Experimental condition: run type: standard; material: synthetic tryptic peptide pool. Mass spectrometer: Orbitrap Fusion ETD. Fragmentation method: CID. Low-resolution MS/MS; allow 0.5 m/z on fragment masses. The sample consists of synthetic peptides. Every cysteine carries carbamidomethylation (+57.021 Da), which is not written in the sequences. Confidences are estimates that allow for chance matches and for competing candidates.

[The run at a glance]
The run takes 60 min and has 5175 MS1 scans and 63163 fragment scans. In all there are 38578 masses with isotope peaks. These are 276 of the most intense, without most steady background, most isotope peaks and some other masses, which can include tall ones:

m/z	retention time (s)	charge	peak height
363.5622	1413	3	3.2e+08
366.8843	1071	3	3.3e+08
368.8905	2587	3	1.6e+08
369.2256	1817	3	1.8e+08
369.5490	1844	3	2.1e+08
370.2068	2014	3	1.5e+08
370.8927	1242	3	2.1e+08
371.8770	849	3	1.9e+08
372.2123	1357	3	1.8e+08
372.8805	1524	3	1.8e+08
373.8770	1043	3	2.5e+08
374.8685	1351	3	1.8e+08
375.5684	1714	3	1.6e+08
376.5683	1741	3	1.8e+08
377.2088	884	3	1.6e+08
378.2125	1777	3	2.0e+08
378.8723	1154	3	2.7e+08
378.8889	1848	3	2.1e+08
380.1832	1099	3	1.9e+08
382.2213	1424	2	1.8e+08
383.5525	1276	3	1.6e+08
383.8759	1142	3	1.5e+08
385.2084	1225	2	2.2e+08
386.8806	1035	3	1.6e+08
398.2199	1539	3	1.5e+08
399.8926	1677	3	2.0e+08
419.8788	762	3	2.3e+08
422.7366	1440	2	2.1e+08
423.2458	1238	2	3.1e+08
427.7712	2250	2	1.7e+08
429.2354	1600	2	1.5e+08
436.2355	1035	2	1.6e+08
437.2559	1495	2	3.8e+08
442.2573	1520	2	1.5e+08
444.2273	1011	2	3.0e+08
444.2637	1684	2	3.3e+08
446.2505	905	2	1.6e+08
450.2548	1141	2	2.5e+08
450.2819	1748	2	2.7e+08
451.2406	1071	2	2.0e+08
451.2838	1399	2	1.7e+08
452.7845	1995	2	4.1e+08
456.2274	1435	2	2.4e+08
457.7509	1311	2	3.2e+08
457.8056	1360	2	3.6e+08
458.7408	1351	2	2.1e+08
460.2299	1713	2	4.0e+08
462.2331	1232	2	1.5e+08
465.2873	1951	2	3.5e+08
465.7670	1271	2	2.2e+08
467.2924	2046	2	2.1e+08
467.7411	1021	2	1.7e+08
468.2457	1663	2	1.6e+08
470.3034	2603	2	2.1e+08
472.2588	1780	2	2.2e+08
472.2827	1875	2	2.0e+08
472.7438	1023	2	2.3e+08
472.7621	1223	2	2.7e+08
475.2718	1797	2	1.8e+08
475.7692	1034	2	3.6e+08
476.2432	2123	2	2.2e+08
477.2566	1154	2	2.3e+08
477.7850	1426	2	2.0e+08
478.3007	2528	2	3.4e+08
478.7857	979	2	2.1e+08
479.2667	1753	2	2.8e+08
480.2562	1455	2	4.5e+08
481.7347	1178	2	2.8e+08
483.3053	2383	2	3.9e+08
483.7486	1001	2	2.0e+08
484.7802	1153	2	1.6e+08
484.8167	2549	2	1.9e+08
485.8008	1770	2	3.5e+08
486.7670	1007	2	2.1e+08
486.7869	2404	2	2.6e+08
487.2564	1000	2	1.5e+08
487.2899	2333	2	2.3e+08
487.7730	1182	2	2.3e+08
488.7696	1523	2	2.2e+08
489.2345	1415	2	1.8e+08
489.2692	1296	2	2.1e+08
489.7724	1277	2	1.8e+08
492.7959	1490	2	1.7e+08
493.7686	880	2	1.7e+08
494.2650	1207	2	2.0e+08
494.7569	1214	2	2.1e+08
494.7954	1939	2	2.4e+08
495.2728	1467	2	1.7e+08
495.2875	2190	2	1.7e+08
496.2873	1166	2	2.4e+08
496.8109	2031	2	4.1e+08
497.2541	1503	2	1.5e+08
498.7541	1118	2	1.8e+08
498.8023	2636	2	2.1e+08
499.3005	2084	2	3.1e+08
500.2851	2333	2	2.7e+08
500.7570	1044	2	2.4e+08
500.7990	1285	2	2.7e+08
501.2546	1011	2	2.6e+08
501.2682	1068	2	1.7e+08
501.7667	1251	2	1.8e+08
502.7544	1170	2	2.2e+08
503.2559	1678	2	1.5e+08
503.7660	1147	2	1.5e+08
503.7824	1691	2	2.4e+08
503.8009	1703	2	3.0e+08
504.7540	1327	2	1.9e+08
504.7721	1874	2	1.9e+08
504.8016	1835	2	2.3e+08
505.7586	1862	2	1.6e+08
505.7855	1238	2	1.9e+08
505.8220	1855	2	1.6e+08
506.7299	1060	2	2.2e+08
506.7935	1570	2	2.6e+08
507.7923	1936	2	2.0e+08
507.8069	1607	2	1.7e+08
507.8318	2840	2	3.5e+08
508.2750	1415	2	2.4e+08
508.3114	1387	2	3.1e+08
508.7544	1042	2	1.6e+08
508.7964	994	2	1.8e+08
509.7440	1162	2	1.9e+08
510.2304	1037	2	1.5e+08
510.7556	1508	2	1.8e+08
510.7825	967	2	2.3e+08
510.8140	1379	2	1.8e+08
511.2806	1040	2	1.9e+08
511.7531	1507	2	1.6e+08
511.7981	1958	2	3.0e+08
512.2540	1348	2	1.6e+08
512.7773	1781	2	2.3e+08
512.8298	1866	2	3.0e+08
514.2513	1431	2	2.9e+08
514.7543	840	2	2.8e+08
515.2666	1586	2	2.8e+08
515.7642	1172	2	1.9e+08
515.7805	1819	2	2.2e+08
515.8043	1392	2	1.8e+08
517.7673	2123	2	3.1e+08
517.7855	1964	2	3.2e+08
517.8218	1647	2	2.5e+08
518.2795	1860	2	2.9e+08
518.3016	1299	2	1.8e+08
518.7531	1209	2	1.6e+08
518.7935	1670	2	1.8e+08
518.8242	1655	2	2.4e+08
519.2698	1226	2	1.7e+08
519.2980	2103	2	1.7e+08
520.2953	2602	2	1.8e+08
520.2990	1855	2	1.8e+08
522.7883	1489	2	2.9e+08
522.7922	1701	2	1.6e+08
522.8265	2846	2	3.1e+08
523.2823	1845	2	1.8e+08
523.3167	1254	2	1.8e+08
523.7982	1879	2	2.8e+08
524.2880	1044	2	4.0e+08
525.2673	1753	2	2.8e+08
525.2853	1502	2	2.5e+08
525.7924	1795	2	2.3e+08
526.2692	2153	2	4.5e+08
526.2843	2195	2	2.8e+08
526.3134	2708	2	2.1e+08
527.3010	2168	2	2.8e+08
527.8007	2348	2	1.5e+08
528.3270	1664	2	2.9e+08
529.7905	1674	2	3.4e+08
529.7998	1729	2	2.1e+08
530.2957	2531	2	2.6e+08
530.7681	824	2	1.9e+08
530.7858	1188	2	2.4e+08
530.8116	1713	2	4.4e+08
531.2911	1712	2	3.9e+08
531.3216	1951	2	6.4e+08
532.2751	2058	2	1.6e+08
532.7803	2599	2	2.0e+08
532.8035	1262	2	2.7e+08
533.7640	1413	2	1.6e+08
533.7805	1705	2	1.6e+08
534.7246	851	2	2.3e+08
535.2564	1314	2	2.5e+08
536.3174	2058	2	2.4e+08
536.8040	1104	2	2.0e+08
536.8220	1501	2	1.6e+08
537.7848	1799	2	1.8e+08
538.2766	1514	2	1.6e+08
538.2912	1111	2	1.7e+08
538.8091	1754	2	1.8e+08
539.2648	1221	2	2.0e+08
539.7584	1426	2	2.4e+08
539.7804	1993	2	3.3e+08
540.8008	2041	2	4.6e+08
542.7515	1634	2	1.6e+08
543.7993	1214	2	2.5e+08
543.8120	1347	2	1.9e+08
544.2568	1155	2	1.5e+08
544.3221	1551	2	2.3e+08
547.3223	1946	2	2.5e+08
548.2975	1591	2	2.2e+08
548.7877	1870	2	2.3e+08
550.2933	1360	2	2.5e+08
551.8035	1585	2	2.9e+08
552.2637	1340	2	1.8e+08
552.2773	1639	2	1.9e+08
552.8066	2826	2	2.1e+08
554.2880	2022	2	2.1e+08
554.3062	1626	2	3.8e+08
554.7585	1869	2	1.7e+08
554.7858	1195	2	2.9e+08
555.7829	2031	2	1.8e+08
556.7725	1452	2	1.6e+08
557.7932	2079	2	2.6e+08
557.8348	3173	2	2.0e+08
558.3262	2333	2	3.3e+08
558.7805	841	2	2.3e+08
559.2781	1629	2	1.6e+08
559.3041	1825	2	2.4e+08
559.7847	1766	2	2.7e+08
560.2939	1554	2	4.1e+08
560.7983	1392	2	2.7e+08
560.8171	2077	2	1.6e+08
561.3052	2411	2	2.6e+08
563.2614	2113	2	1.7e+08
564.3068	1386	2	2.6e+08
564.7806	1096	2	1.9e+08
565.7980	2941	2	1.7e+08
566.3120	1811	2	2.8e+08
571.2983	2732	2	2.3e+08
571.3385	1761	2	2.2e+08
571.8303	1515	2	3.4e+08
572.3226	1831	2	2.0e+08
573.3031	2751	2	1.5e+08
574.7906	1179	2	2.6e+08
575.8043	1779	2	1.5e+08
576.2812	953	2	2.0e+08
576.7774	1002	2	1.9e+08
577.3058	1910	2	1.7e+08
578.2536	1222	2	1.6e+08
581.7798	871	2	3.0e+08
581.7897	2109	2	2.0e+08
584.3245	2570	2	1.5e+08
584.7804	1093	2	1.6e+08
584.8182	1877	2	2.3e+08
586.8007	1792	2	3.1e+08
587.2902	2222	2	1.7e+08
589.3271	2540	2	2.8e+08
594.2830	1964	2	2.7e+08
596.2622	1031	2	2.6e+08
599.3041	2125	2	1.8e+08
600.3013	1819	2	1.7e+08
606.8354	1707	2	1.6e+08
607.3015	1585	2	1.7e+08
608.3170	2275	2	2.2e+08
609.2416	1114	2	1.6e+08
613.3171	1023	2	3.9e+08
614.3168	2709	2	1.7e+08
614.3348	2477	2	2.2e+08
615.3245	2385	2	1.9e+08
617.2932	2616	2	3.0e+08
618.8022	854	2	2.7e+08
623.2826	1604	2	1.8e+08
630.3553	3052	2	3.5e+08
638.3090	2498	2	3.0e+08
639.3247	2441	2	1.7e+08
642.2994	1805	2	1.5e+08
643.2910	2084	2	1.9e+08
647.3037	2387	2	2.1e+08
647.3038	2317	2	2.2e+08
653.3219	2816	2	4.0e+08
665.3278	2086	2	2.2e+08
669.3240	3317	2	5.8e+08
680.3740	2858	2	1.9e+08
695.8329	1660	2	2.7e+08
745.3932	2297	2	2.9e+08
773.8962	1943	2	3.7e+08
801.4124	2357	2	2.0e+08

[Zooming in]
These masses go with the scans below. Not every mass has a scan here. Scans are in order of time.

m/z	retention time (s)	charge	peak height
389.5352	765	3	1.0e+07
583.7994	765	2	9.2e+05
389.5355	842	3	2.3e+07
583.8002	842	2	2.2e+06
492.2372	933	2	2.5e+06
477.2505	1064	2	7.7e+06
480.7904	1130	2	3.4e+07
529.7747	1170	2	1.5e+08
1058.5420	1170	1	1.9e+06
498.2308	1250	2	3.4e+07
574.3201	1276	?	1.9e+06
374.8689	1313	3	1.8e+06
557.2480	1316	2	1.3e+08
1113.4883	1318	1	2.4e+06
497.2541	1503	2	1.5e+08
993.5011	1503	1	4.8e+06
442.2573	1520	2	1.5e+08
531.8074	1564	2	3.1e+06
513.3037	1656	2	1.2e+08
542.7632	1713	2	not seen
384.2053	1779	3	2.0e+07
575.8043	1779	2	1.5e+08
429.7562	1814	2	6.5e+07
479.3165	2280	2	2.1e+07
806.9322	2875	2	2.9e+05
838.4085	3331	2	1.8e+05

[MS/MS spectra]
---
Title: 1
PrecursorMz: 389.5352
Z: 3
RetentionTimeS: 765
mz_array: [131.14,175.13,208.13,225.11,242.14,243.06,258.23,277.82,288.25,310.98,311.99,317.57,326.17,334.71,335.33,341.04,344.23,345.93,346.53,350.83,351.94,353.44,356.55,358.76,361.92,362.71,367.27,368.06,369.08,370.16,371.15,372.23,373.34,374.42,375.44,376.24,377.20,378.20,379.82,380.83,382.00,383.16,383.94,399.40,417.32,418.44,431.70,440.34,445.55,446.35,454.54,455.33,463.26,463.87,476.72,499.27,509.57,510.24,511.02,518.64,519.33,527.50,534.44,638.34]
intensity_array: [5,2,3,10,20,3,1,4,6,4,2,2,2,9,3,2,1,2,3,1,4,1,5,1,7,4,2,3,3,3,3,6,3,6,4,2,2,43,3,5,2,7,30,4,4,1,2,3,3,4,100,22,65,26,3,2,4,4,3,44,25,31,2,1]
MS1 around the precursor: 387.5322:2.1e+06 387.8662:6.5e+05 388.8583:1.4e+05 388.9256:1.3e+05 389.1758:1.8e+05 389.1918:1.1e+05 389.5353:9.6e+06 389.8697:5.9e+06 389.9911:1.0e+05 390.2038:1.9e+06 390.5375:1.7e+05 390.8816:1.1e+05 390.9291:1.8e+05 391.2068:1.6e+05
Proposed peptide: LQQENHELR
Reliability: very high, 99%
Competing matches: n/a
Identified fragments:
b2-NH3+	225.11
b2+	242.14
y4++	277.82
y2+	288.25
y5++	334.71
precursor-H2O+++	383.94
y3+	417.32
y3+ isotope	418.44
y7++	463.26
b4+	499.27
y8++	527.50

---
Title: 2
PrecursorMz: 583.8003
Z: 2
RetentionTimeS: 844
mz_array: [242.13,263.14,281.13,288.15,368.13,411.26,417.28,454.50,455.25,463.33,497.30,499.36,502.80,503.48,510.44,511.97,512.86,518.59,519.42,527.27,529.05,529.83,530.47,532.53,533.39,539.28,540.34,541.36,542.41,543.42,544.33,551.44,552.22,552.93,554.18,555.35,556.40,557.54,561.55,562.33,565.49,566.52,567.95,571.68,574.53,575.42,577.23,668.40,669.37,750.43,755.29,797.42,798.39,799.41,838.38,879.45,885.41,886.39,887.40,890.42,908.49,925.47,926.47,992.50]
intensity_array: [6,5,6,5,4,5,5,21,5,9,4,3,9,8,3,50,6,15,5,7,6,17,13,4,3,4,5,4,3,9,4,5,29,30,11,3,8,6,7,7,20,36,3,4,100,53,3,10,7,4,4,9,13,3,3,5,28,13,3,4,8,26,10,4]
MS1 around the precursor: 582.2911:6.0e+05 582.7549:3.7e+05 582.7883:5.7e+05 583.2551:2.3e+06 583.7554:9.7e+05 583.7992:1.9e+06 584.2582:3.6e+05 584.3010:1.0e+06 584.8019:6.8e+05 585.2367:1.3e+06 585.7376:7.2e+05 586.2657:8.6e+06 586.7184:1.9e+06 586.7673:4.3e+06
The same neutral mass as scan 1, in a different charge state. The peaks in common include that scan's b2+, b4+, y2+, y3+ and y7++.
Proposed peptide: LQQENHELR
Reliability: very high, 99%
Competing matches: n/a
Identified fragments:
b2+	242.13
y2+	288.15
y3+	417.28
y7++	463.33
b4+	499.36
precursor-H2O++	574.53
y5+	668.40
b6+	750.43
y6+	797.42
b7+	879.45
y7-NH3+	908.49
y7+	925.47
y7+ isotope	926.47
b8+	992.50

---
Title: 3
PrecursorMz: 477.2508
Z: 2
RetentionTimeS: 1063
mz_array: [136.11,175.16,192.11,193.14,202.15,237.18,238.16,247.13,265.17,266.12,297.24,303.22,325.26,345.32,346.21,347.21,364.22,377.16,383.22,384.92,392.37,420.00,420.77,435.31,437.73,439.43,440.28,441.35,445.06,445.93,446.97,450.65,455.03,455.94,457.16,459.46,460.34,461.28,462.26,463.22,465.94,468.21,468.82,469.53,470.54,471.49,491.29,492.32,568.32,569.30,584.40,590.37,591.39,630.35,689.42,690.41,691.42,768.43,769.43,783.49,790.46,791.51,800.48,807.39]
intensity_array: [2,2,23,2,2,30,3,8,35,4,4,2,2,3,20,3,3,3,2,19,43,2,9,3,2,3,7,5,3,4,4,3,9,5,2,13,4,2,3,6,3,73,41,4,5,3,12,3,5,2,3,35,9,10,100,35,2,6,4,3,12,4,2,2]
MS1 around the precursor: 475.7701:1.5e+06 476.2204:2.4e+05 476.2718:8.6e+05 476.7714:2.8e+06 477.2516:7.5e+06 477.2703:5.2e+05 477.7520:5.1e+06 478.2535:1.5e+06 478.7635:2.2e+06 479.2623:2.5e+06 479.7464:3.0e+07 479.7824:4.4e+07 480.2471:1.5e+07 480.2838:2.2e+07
Proposed peptide: YTVVNTEK
Reliability: very high, 99%
Competing matches: n/a
Identified fragments:
a2+	237.18
b2-H2O+	247.13
b2+	265.17
b3-H2O+	346.21
b3+	364.22
y3+	377.16
a4+	435.31
b4+	463.22
precursor-H2O++	468.21
y4+	491.29
y4+ isotope	492.32
y5+	590.37
y5+ isotope	591.39
y6+	689.42
y6+ isotope	690.41
y7+	790.46
y7+ isotope	791.51
b7+	807.39

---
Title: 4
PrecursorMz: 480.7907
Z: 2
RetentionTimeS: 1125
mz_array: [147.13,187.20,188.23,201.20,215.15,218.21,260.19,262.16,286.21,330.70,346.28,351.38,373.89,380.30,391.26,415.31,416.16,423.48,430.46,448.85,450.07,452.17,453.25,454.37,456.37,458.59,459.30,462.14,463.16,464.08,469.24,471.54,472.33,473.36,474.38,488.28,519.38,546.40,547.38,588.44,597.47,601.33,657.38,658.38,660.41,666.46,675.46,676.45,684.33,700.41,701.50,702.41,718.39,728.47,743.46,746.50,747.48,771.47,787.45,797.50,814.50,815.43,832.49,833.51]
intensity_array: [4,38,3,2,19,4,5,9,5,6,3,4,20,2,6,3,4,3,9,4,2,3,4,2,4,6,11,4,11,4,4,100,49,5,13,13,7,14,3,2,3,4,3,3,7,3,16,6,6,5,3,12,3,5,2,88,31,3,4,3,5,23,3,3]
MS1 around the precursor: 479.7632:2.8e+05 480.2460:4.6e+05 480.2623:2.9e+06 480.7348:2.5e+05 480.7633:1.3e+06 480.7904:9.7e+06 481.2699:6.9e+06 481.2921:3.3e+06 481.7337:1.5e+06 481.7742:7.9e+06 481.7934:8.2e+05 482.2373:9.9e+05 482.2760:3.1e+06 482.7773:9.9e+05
Proposed peptide: TLAESLKAK
Reliability: very high, 99%
Competing matches: n/a
Identified fragments:
y1+	147.13
a2+	187.20
y2-NH3+	201.20
b2+	215.15
y2+	218.21
b3+	286.21
y3+	346.28
y7++	373.89
b4+	415.31
y8++	430.46
y4+	459.30
precursor-H2O++	471.54
a5+	474.38
y5+	546.40
y5+ isotope	547.38
y6-H2O+	657.38
y6-NH3+	658.38
y6+	675.46
y6+ isotope	676.45
y7-H2O+	728.47
b7+	743.46
y7+	746.50
y7+ isotope	747.48
b8-NH3+	797.50
b8+	814.50

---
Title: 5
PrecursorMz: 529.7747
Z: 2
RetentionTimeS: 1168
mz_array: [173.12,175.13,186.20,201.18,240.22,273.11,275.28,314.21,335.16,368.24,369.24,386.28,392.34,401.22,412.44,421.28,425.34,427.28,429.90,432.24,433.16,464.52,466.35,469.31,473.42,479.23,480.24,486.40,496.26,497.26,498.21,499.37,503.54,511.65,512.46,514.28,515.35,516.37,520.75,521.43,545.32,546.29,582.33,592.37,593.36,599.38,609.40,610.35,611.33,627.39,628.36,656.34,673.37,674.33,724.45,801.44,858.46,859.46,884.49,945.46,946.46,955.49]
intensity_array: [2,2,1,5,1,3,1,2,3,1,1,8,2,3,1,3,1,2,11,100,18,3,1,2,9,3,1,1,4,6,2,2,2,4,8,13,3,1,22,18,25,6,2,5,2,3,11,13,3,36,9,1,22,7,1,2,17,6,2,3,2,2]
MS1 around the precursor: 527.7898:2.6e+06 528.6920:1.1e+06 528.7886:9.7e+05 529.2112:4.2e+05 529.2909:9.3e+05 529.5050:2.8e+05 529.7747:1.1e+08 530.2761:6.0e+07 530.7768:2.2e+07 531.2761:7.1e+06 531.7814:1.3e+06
Proposed peptide: LSGQQLPCR
Reliability: very high, 99%
Competing matches: n/a
Identified fragments:
y1+	175.13
b2+	201.18
y4++	273.11
y2+	335.16
b4+	386.28
y6++	401.22
y7++	429.90
y3+	432.24
y3+ isotope	433.16
y8++	473.42
b5-H2O+	496.26
b5-NH3+	497.26
b5-NH3+ isotope	498.21
b5+	514.28
b5+ isotope	515.35
precursor-H2O++	520.75
y4+	545.32
y4+ isotope	546.29
a6+	599.38
b6-H2O+	609.40
b6-NH3+	610.35
b6-NH3+ isotope	611.33
b6+	627.39
b6+ isotope	628.36
y5+	673.37
y5+ isotope	674.33
b7+	724.45
y6+	801.44
y7+	858.46
y7+ isotope	859.46
b8+	884.49
y8+	945.46
y8+ isotope	946.46

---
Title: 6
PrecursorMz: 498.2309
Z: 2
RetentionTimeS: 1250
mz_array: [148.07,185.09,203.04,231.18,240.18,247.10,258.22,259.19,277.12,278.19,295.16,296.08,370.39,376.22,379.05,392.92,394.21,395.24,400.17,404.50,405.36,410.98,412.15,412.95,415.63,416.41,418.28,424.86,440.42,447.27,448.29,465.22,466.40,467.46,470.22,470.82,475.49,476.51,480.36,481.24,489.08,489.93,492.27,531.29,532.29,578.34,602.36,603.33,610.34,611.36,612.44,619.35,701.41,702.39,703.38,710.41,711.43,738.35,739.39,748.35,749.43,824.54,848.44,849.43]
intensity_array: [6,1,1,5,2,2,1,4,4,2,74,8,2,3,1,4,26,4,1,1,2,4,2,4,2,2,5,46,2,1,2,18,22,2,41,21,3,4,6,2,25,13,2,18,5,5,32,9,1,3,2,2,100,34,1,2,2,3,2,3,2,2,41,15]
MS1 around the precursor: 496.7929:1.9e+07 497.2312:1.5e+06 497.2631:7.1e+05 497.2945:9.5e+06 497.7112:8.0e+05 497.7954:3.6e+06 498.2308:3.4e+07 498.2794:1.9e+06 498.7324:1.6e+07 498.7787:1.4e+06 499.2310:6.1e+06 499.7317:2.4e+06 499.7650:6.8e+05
Proposed peptide: KECLAVM(+15.99)E
Reliability: very high, 99%
Competing matches: n/a
Identified fragments:
y1+	148.07
b2-H2O+	240.18
y2-H2O+	277.12
y2+	295.16
y3-H2O+	376.22
y3+	394.21
y3+ isotope	395.24
b3+	418.28
b7++	424.86
y4+	465.22
precursor-H2O++	489.08
b4+	531.29
b4+ isotope	532.29
y5+	578.34
b5+	602.36
b5+ isotope	603.33
b6+	701.41
b6+ isotope	702.39
y6+	738.35
y6+ isotope	739.39
b7+	848.44

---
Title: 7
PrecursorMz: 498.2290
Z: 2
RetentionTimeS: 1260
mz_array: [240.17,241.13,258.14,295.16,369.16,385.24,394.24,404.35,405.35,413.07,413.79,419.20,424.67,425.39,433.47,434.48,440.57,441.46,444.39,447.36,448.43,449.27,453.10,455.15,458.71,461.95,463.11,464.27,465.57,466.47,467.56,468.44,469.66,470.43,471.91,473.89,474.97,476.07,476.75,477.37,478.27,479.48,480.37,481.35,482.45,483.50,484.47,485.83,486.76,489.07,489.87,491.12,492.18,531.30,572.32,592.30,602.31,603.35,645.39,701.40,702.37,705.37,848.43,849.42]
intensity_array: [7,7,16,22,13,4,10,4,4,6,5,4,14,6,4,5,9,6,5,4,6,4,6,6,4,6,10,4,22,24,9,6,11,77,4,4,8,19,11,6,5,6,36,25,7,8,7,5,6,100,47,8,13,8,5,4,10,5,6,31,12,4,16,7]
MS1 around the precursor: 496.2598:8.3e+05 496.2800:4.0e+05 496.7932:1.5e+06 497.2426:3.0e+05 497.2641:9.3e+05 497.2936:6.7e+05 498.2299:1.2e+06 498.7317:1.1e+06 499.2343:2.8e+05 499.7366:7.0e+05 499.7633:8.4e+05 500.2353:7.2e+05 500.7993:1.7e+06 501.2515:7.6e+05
The same precursor as scan 6 and at about the same time. Recurring here: that scan's b4+, b5+, b6+, b7+, y2+ and y3+.
Proposed peptide: KECLAVM(+15.99)E
Reliability: high, 95%
Competing matches: n/a
Identified fragments:
b2-H2O+	240.17
b2-NH3+	241.13
b2+	258.14
y2+	295.16
y3+	394.24
precursor-H2O++	489.07
b4+	531.30
b5+	602.31
b5+ isotope	603.35
b6+	701.40
b6+ isotope	702.37
b7+	848.43

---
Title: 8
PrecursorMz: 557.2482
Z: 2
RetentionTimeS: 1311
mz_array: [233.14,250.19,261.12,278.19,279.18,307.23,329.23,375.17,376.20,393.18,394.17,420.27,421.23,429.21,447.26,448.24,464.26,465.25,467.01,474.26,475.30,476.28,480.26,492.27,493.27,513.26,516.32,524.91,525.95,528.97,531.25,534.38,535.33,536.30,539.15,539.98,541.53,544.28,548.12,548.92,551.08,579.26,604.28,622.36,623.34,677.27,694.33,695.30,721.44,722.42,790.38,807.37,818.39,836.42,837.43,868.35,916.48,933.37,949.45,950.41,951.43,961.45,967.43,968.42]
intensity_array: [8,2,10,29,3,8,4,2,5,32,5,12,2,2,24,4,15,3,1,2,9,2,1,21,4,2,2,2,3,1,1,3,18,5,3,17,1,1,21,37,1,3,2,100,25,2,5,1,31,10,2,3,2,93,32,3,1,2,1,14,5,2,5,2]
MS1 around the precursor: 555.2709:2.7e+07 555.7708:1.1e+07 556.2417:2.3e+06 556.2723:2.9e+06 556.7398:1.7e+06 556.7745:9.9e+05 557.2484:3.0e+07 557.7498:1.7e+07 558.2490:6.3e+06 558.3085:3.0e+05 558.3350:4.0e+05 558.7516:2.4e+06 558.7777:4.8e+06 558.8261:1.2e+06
Proposed peptide: YNDVSDLCK
Reliability: very high, 99%
Competing matches: n/a
Identified fragments:
a2+	250.19
b2-NH3+	261.12
b2+	278.19
y2+	307.23
b3-NH3+	376.20
b3+	393.18
b3+ isotope	394.17
y3+	420.27
y3+ isotope	421.23
a4+	464.26
b4-NH3+	475.30
b4-NH3+ isotope	476.28
b4+	492.27
b4+ isotope	493.27
y4+	535.33
y4+ isotope	536.30
precursor-H2O++	548.12
b5+	579.26
y5+	622.36
y5+ isotope	623.34
b6+	694.33
b6+ isotope	695.30
y6+	721.44
y6+ isotope	722.42
b7-NH3+	790.38
b7+	807.37
y7+	836.42
y7+ isotope	837.43
y8+ or b8-NH3+	950.41
b8+	967.43
b8+ isotope	968.42

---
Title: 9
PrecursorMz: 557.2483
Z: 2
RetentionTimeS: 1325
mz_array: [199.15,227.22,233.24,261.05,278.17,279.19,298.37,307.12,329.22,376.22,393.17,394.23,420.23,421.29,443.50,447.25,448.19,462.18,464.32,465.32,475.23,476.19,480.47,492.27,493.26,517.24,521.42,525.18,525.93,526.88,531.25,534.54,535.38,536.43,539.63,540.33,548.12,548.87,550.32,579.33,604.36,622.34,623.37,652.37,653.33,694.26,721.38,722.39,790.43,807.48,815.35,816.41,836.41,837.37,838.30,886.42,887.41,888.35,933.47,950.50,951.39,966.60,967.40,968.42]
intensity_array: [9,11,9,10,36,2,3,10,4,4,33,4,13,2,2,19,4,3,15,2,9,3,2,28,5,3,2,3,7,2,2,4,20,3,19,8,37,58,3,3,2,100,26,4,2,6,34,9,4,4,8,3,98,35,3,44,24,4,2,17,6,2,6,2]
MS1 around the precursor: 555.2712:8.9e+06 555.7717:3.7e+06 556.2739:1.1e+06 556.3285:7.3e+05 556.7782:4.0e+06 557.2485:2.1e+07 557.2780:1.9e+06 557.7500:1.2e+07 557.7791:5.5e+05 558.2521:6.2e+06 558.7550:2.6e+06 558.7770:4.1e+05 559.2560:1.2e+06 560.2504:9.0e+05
Same precursor as scan 8 and at about the same time. Shared peaks include that scan's b7+, b8+, y2+, y3+, y4+, y5+, y6+ and y7+.
Proposed peptide: YNDVSDLCK
Reliability: very high, 99%
Competing matches: n/a
Identified fragments:
b2-NH3+	261.05
b2+	278.17
y2+	307.12
b3-NH3+	376.22
b3+	393.17
b3+ isotope	394.23
y3+	420.23
y3+ isotope	421.29
b4-NH3+	475.23
b4-NH3+ isotope	476.19
b4+	492.27
b4+ isotope	493.26
y4-H2O+	517.24
y4+	535.38
y4+ isotope	536.43
precursor-H2O++	548.12
b5+	579.33
y5-H2O+	604.36
y5+	622.34
y5+ isotope	623.37
b6+	694.26
y6+	721.38
y6+ isotope	722.39
b7-NH3+	790.43
b7+	807.48
y7+	836.41
y7+ isotope	837.37
y8-NH3+	933.47
y8+	950.50
y8+ isotope	951.39
b8+	967.40
b8+ isotope	968.42

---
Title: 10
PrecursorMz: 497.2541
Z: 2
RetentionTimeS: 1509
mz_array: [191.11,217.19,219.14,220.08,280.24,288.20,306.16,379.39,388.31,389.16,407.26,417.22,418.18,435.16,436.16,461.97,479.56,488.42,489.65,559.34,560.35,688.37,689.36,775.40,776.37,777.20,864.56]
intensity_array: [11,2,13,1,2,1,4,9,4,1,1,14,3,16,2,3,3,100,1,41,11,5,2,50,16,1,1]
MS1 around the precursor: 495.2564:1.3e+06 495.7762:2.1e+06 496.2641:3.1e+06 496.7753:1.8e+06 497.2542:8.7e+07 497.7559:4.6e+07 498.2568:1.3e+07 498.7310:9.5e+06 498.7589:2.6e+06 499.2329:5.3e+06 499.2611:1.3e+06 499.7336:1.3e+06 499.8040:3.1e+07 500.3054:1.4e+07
Proposed peptide: AFSEPSSLR
Reliability: very high, 99%
Competing matches: n/a
Identified fragments:
a2+	191.11
b2+	219.14
b3+	306.16
y7-H2O++	379.39
y7++	388.31
b4-H2O+	417.22
b4+	435.16
b4+ isotope	436.16
y8++	461.97
precursor-H2O++	488.42
y5+	559.34
y5+ isotope	560.35
y7+	775.40
y7+ isotope	776.37

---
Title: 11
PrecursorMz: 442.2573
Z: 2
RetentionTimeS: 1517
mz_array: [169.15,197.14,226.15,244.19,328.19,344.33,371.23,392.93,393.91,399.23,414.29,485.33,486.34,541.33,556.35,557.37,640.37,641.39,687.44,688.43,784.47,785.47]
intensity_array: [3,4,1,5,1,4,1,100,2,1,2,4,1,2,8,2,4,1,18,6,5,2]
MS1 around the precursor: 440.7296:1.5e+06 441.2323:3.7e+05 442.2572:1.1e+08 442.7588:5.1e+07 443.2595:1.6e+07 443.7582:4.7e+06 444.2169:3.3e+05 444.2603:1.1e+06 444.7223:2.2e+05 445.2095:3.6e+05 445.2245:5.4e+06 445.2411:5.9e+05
Proposed peptide: VPMAAAVPK
Reliability: very high, 99%
Competing matches: n/a
Identified fragments:
a2+	169.15
b2+	197.14
y2-H2O+	226.15
y2+	244.19
b3+	328.19
y7++	344.33
y8++	392.93
b4+	399.23
y5+	485.33
y5+ isotope	486.34
b6+	541.33
y6+	556.35
y6+ isotope	557.37
b7+	640.37
b7+ isotope	641.39
y7+	687.44
y7+ isotope	688.43
y8+	784.47
y8+ isotope	785.47

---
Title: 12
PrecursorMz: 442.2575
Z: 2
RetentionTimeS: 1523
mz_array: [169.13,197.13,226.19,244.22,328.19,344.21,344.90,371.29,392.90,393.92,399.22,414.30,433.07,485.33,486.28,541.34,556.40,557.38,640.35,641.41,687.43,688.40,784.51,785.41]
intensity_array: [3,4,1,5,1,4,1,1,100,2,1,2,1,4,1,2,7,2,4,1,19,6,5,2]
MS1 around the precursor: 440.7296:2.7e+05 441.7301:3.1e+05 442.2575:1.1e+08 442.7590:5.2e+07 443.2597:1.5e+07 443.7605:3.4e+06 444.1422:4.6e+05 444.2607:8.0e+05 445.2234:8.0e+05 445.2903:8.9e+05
Same precursor as scan 11 and at about the same time. Recurring here: that scan's b7+, y2+, y5+, y6+, y7+, y7++, y8+ and y8++.
Proposed peptide: VPMAAAVPK
Reliability: very high, 99%
Competing matches: n/a
Identified fragments:
a2+	169.13
b2+	197.13
y2+	244.22
b3+	328.19
y7++	344.21
y8++	392.90
b4+	399.22
y5+	485.33
y5+ isotope	486.28
b6+	541.34
y6+	556.40
y6+ isotope	557.38
b7+	640.35
b7+ isotope	641.41
y7+	687.43
y7+ isotope	688.40
y8+	784.51
y8+ isotope	785.41

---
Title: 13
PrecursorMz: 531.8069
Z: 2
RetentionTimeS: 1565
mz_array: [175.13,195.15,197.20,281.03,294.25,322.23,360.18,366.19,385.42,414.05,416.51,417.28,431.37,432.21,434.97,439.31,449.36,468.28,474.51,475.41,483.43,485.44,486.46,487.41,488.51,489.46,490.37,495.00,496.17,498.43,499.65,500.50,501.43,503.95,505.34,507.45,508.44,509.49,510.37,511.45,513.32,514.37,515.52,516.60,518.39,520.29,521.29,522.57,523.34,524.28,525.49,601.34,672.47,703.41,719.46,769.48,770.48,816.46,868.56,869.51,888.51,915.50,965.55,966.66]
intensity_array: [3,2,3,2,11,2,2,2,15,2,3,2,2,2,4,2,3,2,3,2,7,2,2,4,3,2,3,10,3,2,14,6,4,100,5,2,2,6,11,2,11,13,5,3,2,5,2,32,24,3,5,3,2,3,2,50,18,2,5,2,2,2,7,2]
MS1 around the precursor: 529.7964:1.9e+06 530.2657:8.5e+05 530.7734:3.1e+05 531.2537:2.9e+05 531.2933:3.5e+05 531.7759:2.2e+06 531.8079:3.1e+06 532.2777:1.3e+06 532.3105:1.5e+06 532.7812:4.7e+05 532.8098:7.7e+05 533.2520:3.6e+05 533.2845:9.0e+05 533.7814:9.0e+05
Proposed peptide: PPVPANALGAR
Reliability: very high, 99%
Competing matches: n/a
Identified fragments:
y1+	175.13
b2+	195.15
b3+	294.25
y8++	385.42
y10++	483.43
y5+	487.41
precursor-H2O++	522.57
y6+	601.34
y7+	672.47
y8+	769.48
y8+ isotope	770.48
y9+	868.56
y9+ isotope	869.51
b10+	888.51
y10+	965.55
y10+ isotope	966.66

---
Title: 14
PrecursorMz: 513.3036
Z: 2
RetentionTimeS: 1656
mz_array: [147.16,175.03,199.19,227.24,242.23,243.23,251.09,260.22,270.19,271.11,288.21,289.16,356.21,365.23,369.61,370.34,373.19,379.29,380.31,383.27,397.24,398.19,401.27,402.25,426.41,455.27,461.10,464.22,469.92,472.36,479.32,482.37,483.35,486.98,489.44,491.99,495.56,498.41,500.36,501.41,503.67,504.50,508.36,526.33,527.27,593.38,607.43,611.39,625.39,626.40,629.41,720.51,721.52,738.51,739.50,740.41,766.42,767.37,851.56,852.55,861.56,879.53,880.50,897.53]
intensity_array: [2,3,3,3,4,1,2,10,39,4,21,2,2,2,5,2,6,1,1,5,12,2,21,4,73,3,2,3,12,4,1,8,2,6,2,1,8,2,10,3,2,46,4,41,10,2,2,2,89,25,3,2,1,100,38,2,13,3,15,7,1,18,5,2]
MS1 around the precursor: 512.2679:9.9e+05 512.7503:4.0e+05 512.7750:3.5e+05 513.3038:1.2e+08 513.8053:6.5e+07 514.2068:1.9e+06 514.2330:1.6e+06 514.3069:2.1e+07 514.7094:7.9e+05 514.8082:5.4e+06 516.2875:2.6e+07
Proposed peptide: SSILVEHLK
Reliability: very high, 99%
Competing matches: n/a
Identified fragments:
b2+	175.03
y2-H2O+	242.23
y2+ or a3+	260.22
b3-H2O+	270.19
b3+	288.21
b4-H2O+	383.27
y3+	397.24
y3+ isotope	398.19
b4+	401.27
b4+ isotope	402.25
y7++	426.41
y8++	469.92
a5+	472.36
b5-H2O+	482.37
b5-H2O+ isotope	483.35
b5+	500.36
b5+ isotope	501.41
precursor-H2O++	504.50
y4-H2O+	508.36
y4+	526.33
y4+ isotope	527.27
y5-H2O+	607.43
b6-H2O+	611.39
y5+	625.39
y5+ isotope	626.40
b6+	629.41
y6-H2O+	720.51
y6+	738.51
y6+ isotope	739.50
b7+	766.42
b7+ isotope	767.37
y7+	851.56
y7+ isotope	852.55
b8+	879.53
b8+ isotope	880.50

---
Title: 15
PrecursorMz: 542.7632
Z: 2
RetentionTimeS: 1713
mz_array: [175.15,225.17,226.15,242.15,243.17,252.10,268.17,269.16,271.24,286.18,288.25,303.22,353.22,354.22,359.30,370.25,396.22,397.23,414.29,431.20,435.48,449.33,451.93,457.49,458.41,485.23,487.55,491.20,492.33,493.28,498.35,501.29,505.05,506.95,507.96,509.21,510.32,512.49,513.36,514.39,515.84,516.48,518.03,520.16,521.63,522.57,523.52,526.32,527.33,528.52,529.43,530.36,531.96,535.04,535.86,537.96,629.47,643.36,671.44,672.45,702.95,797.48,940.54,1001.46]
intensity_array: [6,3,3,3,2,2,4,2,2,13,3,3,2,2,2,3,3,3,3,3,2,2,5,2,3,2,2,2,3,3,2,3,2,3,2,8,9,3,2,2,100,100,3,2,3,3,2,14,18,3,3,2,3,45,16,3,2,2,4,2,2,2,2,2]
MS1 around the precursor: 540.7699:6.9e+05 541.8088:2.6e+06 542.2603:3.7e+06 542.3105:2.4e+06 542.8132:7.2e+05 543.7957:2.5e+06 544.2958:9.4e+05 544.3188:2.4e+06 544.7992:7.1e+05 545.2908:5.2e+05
Proposed peptide: unassigned

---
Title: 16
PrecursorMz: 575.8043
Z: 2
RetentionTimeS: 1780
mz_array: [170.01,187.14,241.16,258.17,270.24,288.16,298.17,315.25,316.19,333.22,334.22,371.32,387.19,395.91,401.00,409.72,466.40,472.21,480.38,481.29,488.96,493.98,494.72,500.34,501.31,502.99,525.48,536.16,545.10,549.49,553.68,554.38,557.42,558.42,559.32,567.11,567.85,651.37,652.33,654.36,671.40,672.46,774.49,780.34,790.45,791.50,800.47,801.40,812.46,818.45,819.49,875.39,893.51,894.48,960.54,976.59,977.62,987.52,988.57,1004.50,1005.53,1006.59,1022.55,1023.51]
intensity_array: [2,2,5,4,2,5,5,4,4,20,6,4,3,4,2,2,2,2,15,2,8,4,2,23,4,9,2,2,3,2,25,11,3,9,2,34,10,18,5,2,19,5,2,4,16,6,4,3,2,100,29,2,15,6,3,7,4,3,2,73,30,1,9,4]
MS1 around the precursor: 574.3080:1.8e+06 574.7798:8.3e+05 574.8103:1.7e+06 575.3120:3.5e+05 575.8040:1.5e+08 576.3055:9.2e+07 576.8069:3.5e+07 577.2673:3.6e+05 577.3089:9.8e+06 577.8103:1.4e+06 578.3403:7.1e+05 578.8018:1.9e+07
Proposed peptide: TRLEGNFWK
Reliability: very high, 99%
Competing matches: n/a
Identified fragments:
b2-NH3+	241.16
b2+	258.17
y2-H2O+	315.25
y2-NH3+	316.19
y2+	333.22
b3+	371.32
y3+	480.38
y3+ isotope	481.29
b4+	500.34
b4+ isotope	501.31
b8++	502.99
y8++	525.48
b5+	557.42
precursor-H2O++	567.11
y5+	651.37
y5+ isotope	652.33
b6-NH3+	654.36
b6+	671.40
b6+ isotope	672.46
y6+	780.34
a7+	790.45
b7-H2O+	800.47
b7+	818.45
b7+ isotope	819.49
y7+	893.51
y7+ isotope	894.48
a8+	976.59
b8-NH3+	987.52
b8-NH3+ isotope	988.57
b8+	1004.50
b8+ isotope	1005.53

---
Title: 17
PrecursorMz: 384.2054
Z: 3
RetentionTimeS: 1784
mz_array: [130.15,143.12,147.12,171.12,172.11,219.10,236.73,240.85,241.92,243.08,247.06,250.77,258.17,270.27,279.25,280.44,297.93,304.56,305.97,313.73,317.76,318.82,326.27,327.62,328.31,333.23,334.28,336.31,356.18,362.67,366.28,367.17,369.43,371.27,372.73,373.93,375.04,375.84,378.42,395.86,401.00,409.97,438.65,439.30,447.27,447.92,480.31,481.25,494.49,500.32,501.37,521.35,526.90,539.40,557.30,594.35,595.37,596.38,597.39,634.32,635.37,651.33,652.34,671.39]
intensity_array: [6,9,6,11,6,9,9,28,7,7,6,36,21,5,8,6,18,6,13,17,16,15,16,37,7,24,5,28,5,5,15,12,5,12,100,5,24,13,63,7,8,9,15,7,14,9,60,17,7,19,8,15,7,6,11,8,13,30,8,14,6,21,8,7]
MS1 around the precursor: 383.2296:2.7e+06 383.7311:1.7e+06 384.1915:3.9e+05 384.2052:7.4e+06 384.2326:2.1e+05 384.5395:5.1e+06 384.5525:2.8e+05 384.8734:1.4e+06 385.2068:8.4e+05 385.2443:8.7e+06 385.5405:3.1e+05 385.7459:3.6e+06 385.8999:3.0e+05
Same neutral mass as scan 16, in a different charge state and at about the same time. The peaks in common include scan 16's b2+, b3+, b4+, b5+, b6+, y2+, y3+ and y5+.
Proposed peptide: TRLEGNFWK
Reliability: very high, 99%
Competing matches: n/a
Identified fragments:
y1+	147.12
y3++	240.85
b4++	250.77
b2+	258.17
b5++	279.25
y4++	297.93
y5++	326.27
y2+	333.23
b6++	336.31
b3+	371.27
precursor-H2O+++	378.42
b7++	409.97
y7++	447.27
y3+	480.31
y3+ isotope	481.25
b4+	500.32
b4+ isotope	501.37
b5+	557.30
y4+	594.35
y5-NH3+	634.32
y5-NH3+ isotope	635.37
y5+	651.33
y5+ isotope	652.34
b6+	671.39

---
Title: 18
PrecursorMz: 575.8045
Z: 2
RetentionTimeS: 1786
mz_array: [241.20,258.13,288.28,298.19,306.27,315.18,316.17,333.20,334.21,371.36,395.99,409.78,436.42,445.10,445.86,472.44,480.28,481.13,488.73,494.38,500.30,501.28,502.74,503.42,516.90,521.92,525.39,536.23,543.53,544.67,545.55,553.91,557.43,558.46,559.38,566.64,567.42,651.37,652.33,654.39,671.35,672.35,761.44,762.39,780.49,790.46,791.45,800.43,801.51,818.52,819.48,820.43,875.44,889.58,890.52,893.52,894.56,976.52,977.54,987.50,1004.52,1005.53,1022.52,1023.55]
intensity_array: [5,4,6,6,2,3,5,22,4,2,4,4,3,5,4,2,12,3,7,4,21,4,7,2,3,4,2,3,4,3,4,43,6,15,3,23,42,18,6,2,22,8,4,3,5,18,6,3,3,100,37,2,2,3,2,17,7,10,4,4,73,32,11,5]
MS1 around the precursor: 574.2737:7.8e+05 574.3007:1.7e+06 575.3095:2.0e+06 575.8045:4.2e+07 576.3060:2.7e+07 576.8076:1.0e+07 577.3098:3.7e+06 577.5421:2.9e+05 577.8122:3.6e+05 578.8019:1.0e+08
Same neutral mass as scan 17, in a different charge state and at about the same time. Shared peaks include that scan's b2+, b3+, b4+, b5+, b6+, y2+, y3+ and y5+.
Proposed peptide: TRLEGNFWK
Reliability: very high, 99%
Competing matches: n/a
Identified fragments:
b2-NH3+	241.20
b2+	258.13
y2-H2O+	315.18
y2-NH3+	316.17
y2+	333.20
b3+	371.36
y3+	480.28
y3+ isotope	481.13
b4+	500.30
b4+ isotope	501.28
b5+	557.43
precursor-H2O++	566.64
y5+	651.37
y5+ isotope	652.33
b6-NH3+	654.39
b6+	671.35
b6+ isotope	672.35
a7+	790.46
b7-H2O+	800.43
b7-NH3+	801.51
b7+	818.52
b7+ isotope	819.48
y7-H2O+	875.44
y7+	893.52
y7+ isotope	894.56
a8+	976.52
b8-NH3+	987.50
b8+	1004.52
b8+ isotope	1005.53

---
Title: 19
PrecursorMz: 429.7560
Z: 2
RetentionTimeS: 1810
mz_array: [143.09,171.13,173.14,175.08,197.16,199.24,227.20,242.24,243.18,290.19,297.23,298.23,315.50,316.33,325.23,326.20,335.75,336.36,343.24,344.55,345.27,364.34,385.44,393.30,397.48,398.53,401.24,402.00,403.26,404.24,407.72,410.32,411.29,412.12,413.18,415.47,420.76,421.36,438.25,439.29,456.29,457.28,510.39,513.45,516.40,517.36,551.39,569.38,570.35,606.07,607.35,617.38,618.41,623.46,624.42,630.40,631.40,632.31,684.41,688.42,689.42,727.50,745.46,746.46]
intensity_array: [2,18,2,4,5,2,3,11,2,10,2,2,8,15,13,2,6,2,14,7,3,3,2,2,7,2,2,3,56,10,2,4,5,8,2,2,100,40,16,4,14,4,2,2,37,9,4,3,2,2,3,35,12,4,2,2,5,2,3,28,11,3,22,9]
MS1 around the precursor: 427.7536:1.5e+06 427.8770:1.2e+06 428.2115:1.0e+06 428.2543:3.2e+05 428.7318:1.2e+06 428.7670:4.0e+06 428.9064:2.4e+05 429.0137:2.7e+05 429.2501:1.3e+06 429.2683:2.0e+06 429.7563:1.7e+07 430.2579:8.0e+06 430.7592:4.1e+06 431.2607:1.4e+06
Proposed peptide: LGATILDR
Reliability: very high, 99%
Competing matches: n/a
Identified fragments:
a2+	143.09
b2+	171.13
y1+	175.08
b3+	242.24
y2+	290.19
b4-H2O+	325.23
b4+	343.24
y3+	403.26
y3+ isotope	404.24
precursor-H2O++	420.76
b5-H2O+	438.25
b5-H2O+ isotope	439.29
b5+	456.29
b5+ isotope	457.28
y4+	516.40
y4+ isotope	517.36
b6-H2O+	551.39
b6+	569.38
b6+ isotope	570.35
y5+	617.38
y5+ isotope	618.41
b7+	684.41
y6+	688.42
y6+ isotope	689.42
y7-H2O+	727.50
y7+	745.46
y7+ isotope	746.46

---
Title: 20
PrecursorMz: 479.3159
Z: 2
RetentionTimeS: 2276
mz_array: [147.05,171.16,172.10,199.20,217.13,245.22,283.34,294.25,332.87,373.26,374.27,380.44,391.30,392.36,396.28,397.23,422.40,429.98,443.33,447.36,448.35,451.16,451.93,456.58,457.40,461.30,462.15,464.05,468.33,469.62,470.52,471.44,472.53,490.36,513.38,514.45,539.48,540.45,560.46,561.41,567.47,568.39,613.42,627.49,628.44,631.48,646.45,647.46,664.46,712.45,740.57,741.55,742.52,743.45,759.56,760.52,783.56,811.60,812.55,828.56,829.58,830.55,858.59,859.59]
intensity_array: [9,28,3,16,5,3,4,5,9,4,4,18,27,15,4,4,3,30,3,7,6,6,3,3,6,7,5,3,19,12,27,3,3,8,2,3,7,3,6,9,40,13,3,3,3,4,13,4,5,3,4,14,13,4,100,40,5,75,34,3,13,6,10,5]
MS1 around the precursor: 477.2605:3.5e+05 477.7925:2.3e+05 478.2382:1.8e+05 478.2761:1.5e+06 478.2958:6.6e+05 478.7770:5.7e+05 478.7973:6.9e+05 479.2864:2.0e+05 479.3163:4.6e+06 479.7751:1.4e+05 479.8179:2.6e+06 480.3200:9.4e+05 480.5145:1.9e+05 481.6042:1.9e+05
Proposed peptide: VVLRVPFK
Reliability: very high, 99%
Competing matches: n/a
Identified fragments:
y1+	147.05
a2+	171.16
b2+	199.20
b6++	332.87
y3-H2O+	373.26
y6++	380.44
y3+	391.30
y7++	429.98
b4+	468.33
precursor-H2O++	470.52
y4+	490.36
a5+	539.48
b5+	567.47
b5+ isotope	568.39
y5-H2O+	628.44
y5+	646.45
b6+	664.46
y6-H2O+	741.55
y6+	759.56
y6+ isotope	760.52
a7+	783.56
b7+	811.60
b7+ isotope	812.55
y7+	858.59
y7+ isotope	859.59

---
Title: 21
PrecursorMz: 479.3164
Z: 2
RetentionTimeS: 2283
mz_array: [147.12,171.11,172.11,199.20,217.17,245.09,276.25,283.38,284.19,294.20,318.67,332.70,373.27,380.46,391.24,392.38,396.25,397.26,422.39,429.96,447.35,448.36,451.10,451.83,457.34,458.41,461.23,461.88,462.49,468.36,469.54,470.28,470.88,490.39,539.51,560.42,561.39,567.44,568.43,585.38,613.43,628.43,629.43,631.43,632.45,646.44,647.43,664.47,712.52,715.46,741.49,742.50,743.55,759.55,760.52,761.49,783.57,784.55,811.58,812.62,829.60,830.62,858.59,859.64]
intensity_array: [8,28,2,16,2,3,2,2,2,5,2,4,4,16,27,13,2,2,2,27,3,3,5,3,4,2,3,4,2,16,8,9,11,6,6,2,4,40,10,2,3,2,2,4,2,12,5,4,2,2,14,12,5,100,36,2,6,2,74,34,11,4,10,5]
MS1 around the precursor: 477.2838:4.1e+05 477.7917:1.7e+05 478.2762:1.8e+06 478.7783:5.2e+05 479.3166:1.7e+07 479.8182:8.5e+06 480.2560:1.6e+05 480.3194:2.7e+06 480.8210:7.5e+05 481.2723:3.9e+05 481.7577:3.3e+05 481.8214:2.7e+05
Same precursor as scan 20 and at about the same time. Shared peaks include that scan's y1+, y3+, y4+, y5+, y6+, y6++, y7+ and y7++.
Proposed peptide: VVLRVPFK
Reliability: very high, 99%
Competing matches: n/a
Identified fragments:
y1+	147.12
a2+	171.11
b2+	199.20
y2-H2O+	276.25
y3-H2O+	373.27
y6++	380.46
y3+	391.24
y7++	429.96
b4+	468.36
precursor-H2O++	470.28
y4+	490.39
b5+	567.44
b5+ isotope	568.43
y5-H2O+	628.43
y5+	646.44
b6+	664.47
y6-H2O+	741.49
y6+	759.55
y6+ isotope	760.52
a7+	783.57
b7+	811.58
b7+ isotope	812.62
y7+	858.59
y7+ isotope	859.64

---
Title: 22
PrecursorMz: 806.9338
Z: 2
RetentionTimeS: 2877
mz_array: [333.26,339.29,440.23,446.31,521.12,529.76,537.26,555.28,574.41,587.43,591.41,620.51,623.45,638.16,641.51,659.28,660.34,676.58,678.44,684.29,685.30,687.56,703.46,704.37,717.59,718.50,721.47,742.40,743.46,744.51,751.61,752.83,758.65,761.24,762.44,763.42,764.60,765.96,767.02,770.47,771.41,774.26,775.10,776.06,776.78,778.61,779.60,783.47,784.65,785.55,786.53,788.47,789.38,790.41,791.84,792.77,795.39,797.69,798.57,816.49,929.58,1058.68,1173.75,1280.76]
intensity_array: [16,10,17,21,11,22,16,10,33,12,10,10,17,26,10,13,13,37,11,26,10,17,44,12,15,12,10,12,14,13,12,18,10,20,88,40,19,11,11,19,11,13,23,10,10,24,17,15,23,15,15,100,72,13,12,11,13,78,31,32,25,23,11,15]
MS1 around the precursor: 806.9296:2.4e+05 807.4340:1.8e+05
Proposed peptide: (-17.03)-QQVTDELLEKIASR
Reliability: very high, 99%
Competing matches: n/a
Identified fragments:
y3+	333.26
b3+	339.29
b4+	440.23
y4+	446.31
b5-H2O+	537.26
b5+	555.28
y5+	574.41
y10++	587.43
b12++	676.58
b6+	684.29
b6+ isotope	685.30
y12++	687.56
y6+	703.46
y6+ isotope	704.37
y13++	751.61
precursor-H2O++	797.69
y7+	816.49
y8+	929.58
y9+	1058.68
y10+	1173.75
b11+	1280.76

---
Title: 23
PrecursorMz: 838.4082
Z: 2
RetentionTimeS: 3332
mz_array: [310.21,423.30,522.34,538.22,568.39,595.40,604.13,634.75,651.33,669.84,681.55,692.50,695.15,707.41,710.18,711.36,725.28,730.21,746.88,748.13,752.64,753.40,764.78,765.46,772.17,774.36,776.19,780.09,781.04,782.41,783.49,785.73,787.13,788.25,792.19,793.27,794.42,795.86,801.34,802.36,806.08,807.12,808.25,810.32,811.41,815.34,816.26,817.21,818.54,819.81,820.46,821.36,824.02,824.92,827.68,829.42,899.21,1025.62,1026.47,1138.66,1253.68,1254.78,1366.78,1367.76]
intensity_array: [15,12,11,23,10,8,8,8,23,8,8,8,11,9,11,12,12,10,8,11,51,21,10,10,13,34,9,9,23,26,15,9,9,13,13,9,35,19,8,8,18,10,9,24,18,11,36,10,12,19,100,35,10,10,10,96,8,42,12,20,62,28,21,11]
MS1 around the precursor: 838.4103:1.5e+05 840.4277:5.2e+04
Proposed peptide: DGHIDINEFLEAFR
Reliability: very high, 99%
Competing matches: n/a
Identified fragments:
b3+	310.21
b4+	423.30
y4+	522.34
b5+	538.22
b6+	651.33
y12++	752.64
b7+ or y6-NH3+	765.46
y13++	781.04
y6+	782.41
y6+ isotope	783.49
precursor-H2O++	829.42
y8+	1025.62
y8+ isotope	1026.47
y9+	1138.66
y10+	1253.68
y10+ isotope	1254.78
y11+	1366.78
y11+ isotope	1367.76

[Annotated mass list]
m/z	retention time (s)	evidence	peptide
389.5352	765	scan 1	LQQENHELR
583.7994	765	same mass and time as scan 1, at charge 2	LQQENHELR
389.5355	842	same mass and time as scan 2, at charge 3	LQQENHELR
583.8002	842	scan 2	LQQENHELR
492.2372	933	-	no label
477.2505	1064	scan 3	YTVVNTEK
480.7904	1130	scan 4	TLAESLKAK
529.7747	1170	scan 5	LSGQQLPCR
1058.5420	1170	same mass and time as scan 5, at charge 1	LSGQQLPCR
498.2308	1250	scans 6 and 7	KECLAVM(+15.99)E
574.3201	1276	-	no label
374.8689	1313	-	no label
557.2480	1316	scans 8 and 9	YNDVSDLCK
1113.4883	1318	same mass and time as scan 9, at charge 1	YNDVSDLCK
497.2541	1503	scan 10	AFSEPSSLR
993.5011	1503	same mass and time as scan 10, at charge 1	AFSEPSSLR
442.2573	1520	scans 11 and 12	VPMAAAVPK
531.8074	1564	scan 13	PPVPANALGAR
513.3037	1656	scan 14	SSILVEHLK
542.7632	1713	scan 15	no label
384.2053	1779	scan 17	TRLEGNFWK
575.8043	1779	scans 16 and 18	TRLEGNFWK
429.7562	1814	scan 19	LGATILDR
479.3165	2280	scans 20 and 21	VVLRVPFK
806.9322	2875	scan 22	(-17.03)-QQVTDELLEKIASR
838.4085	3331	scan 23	DGHIDINEFLEAFR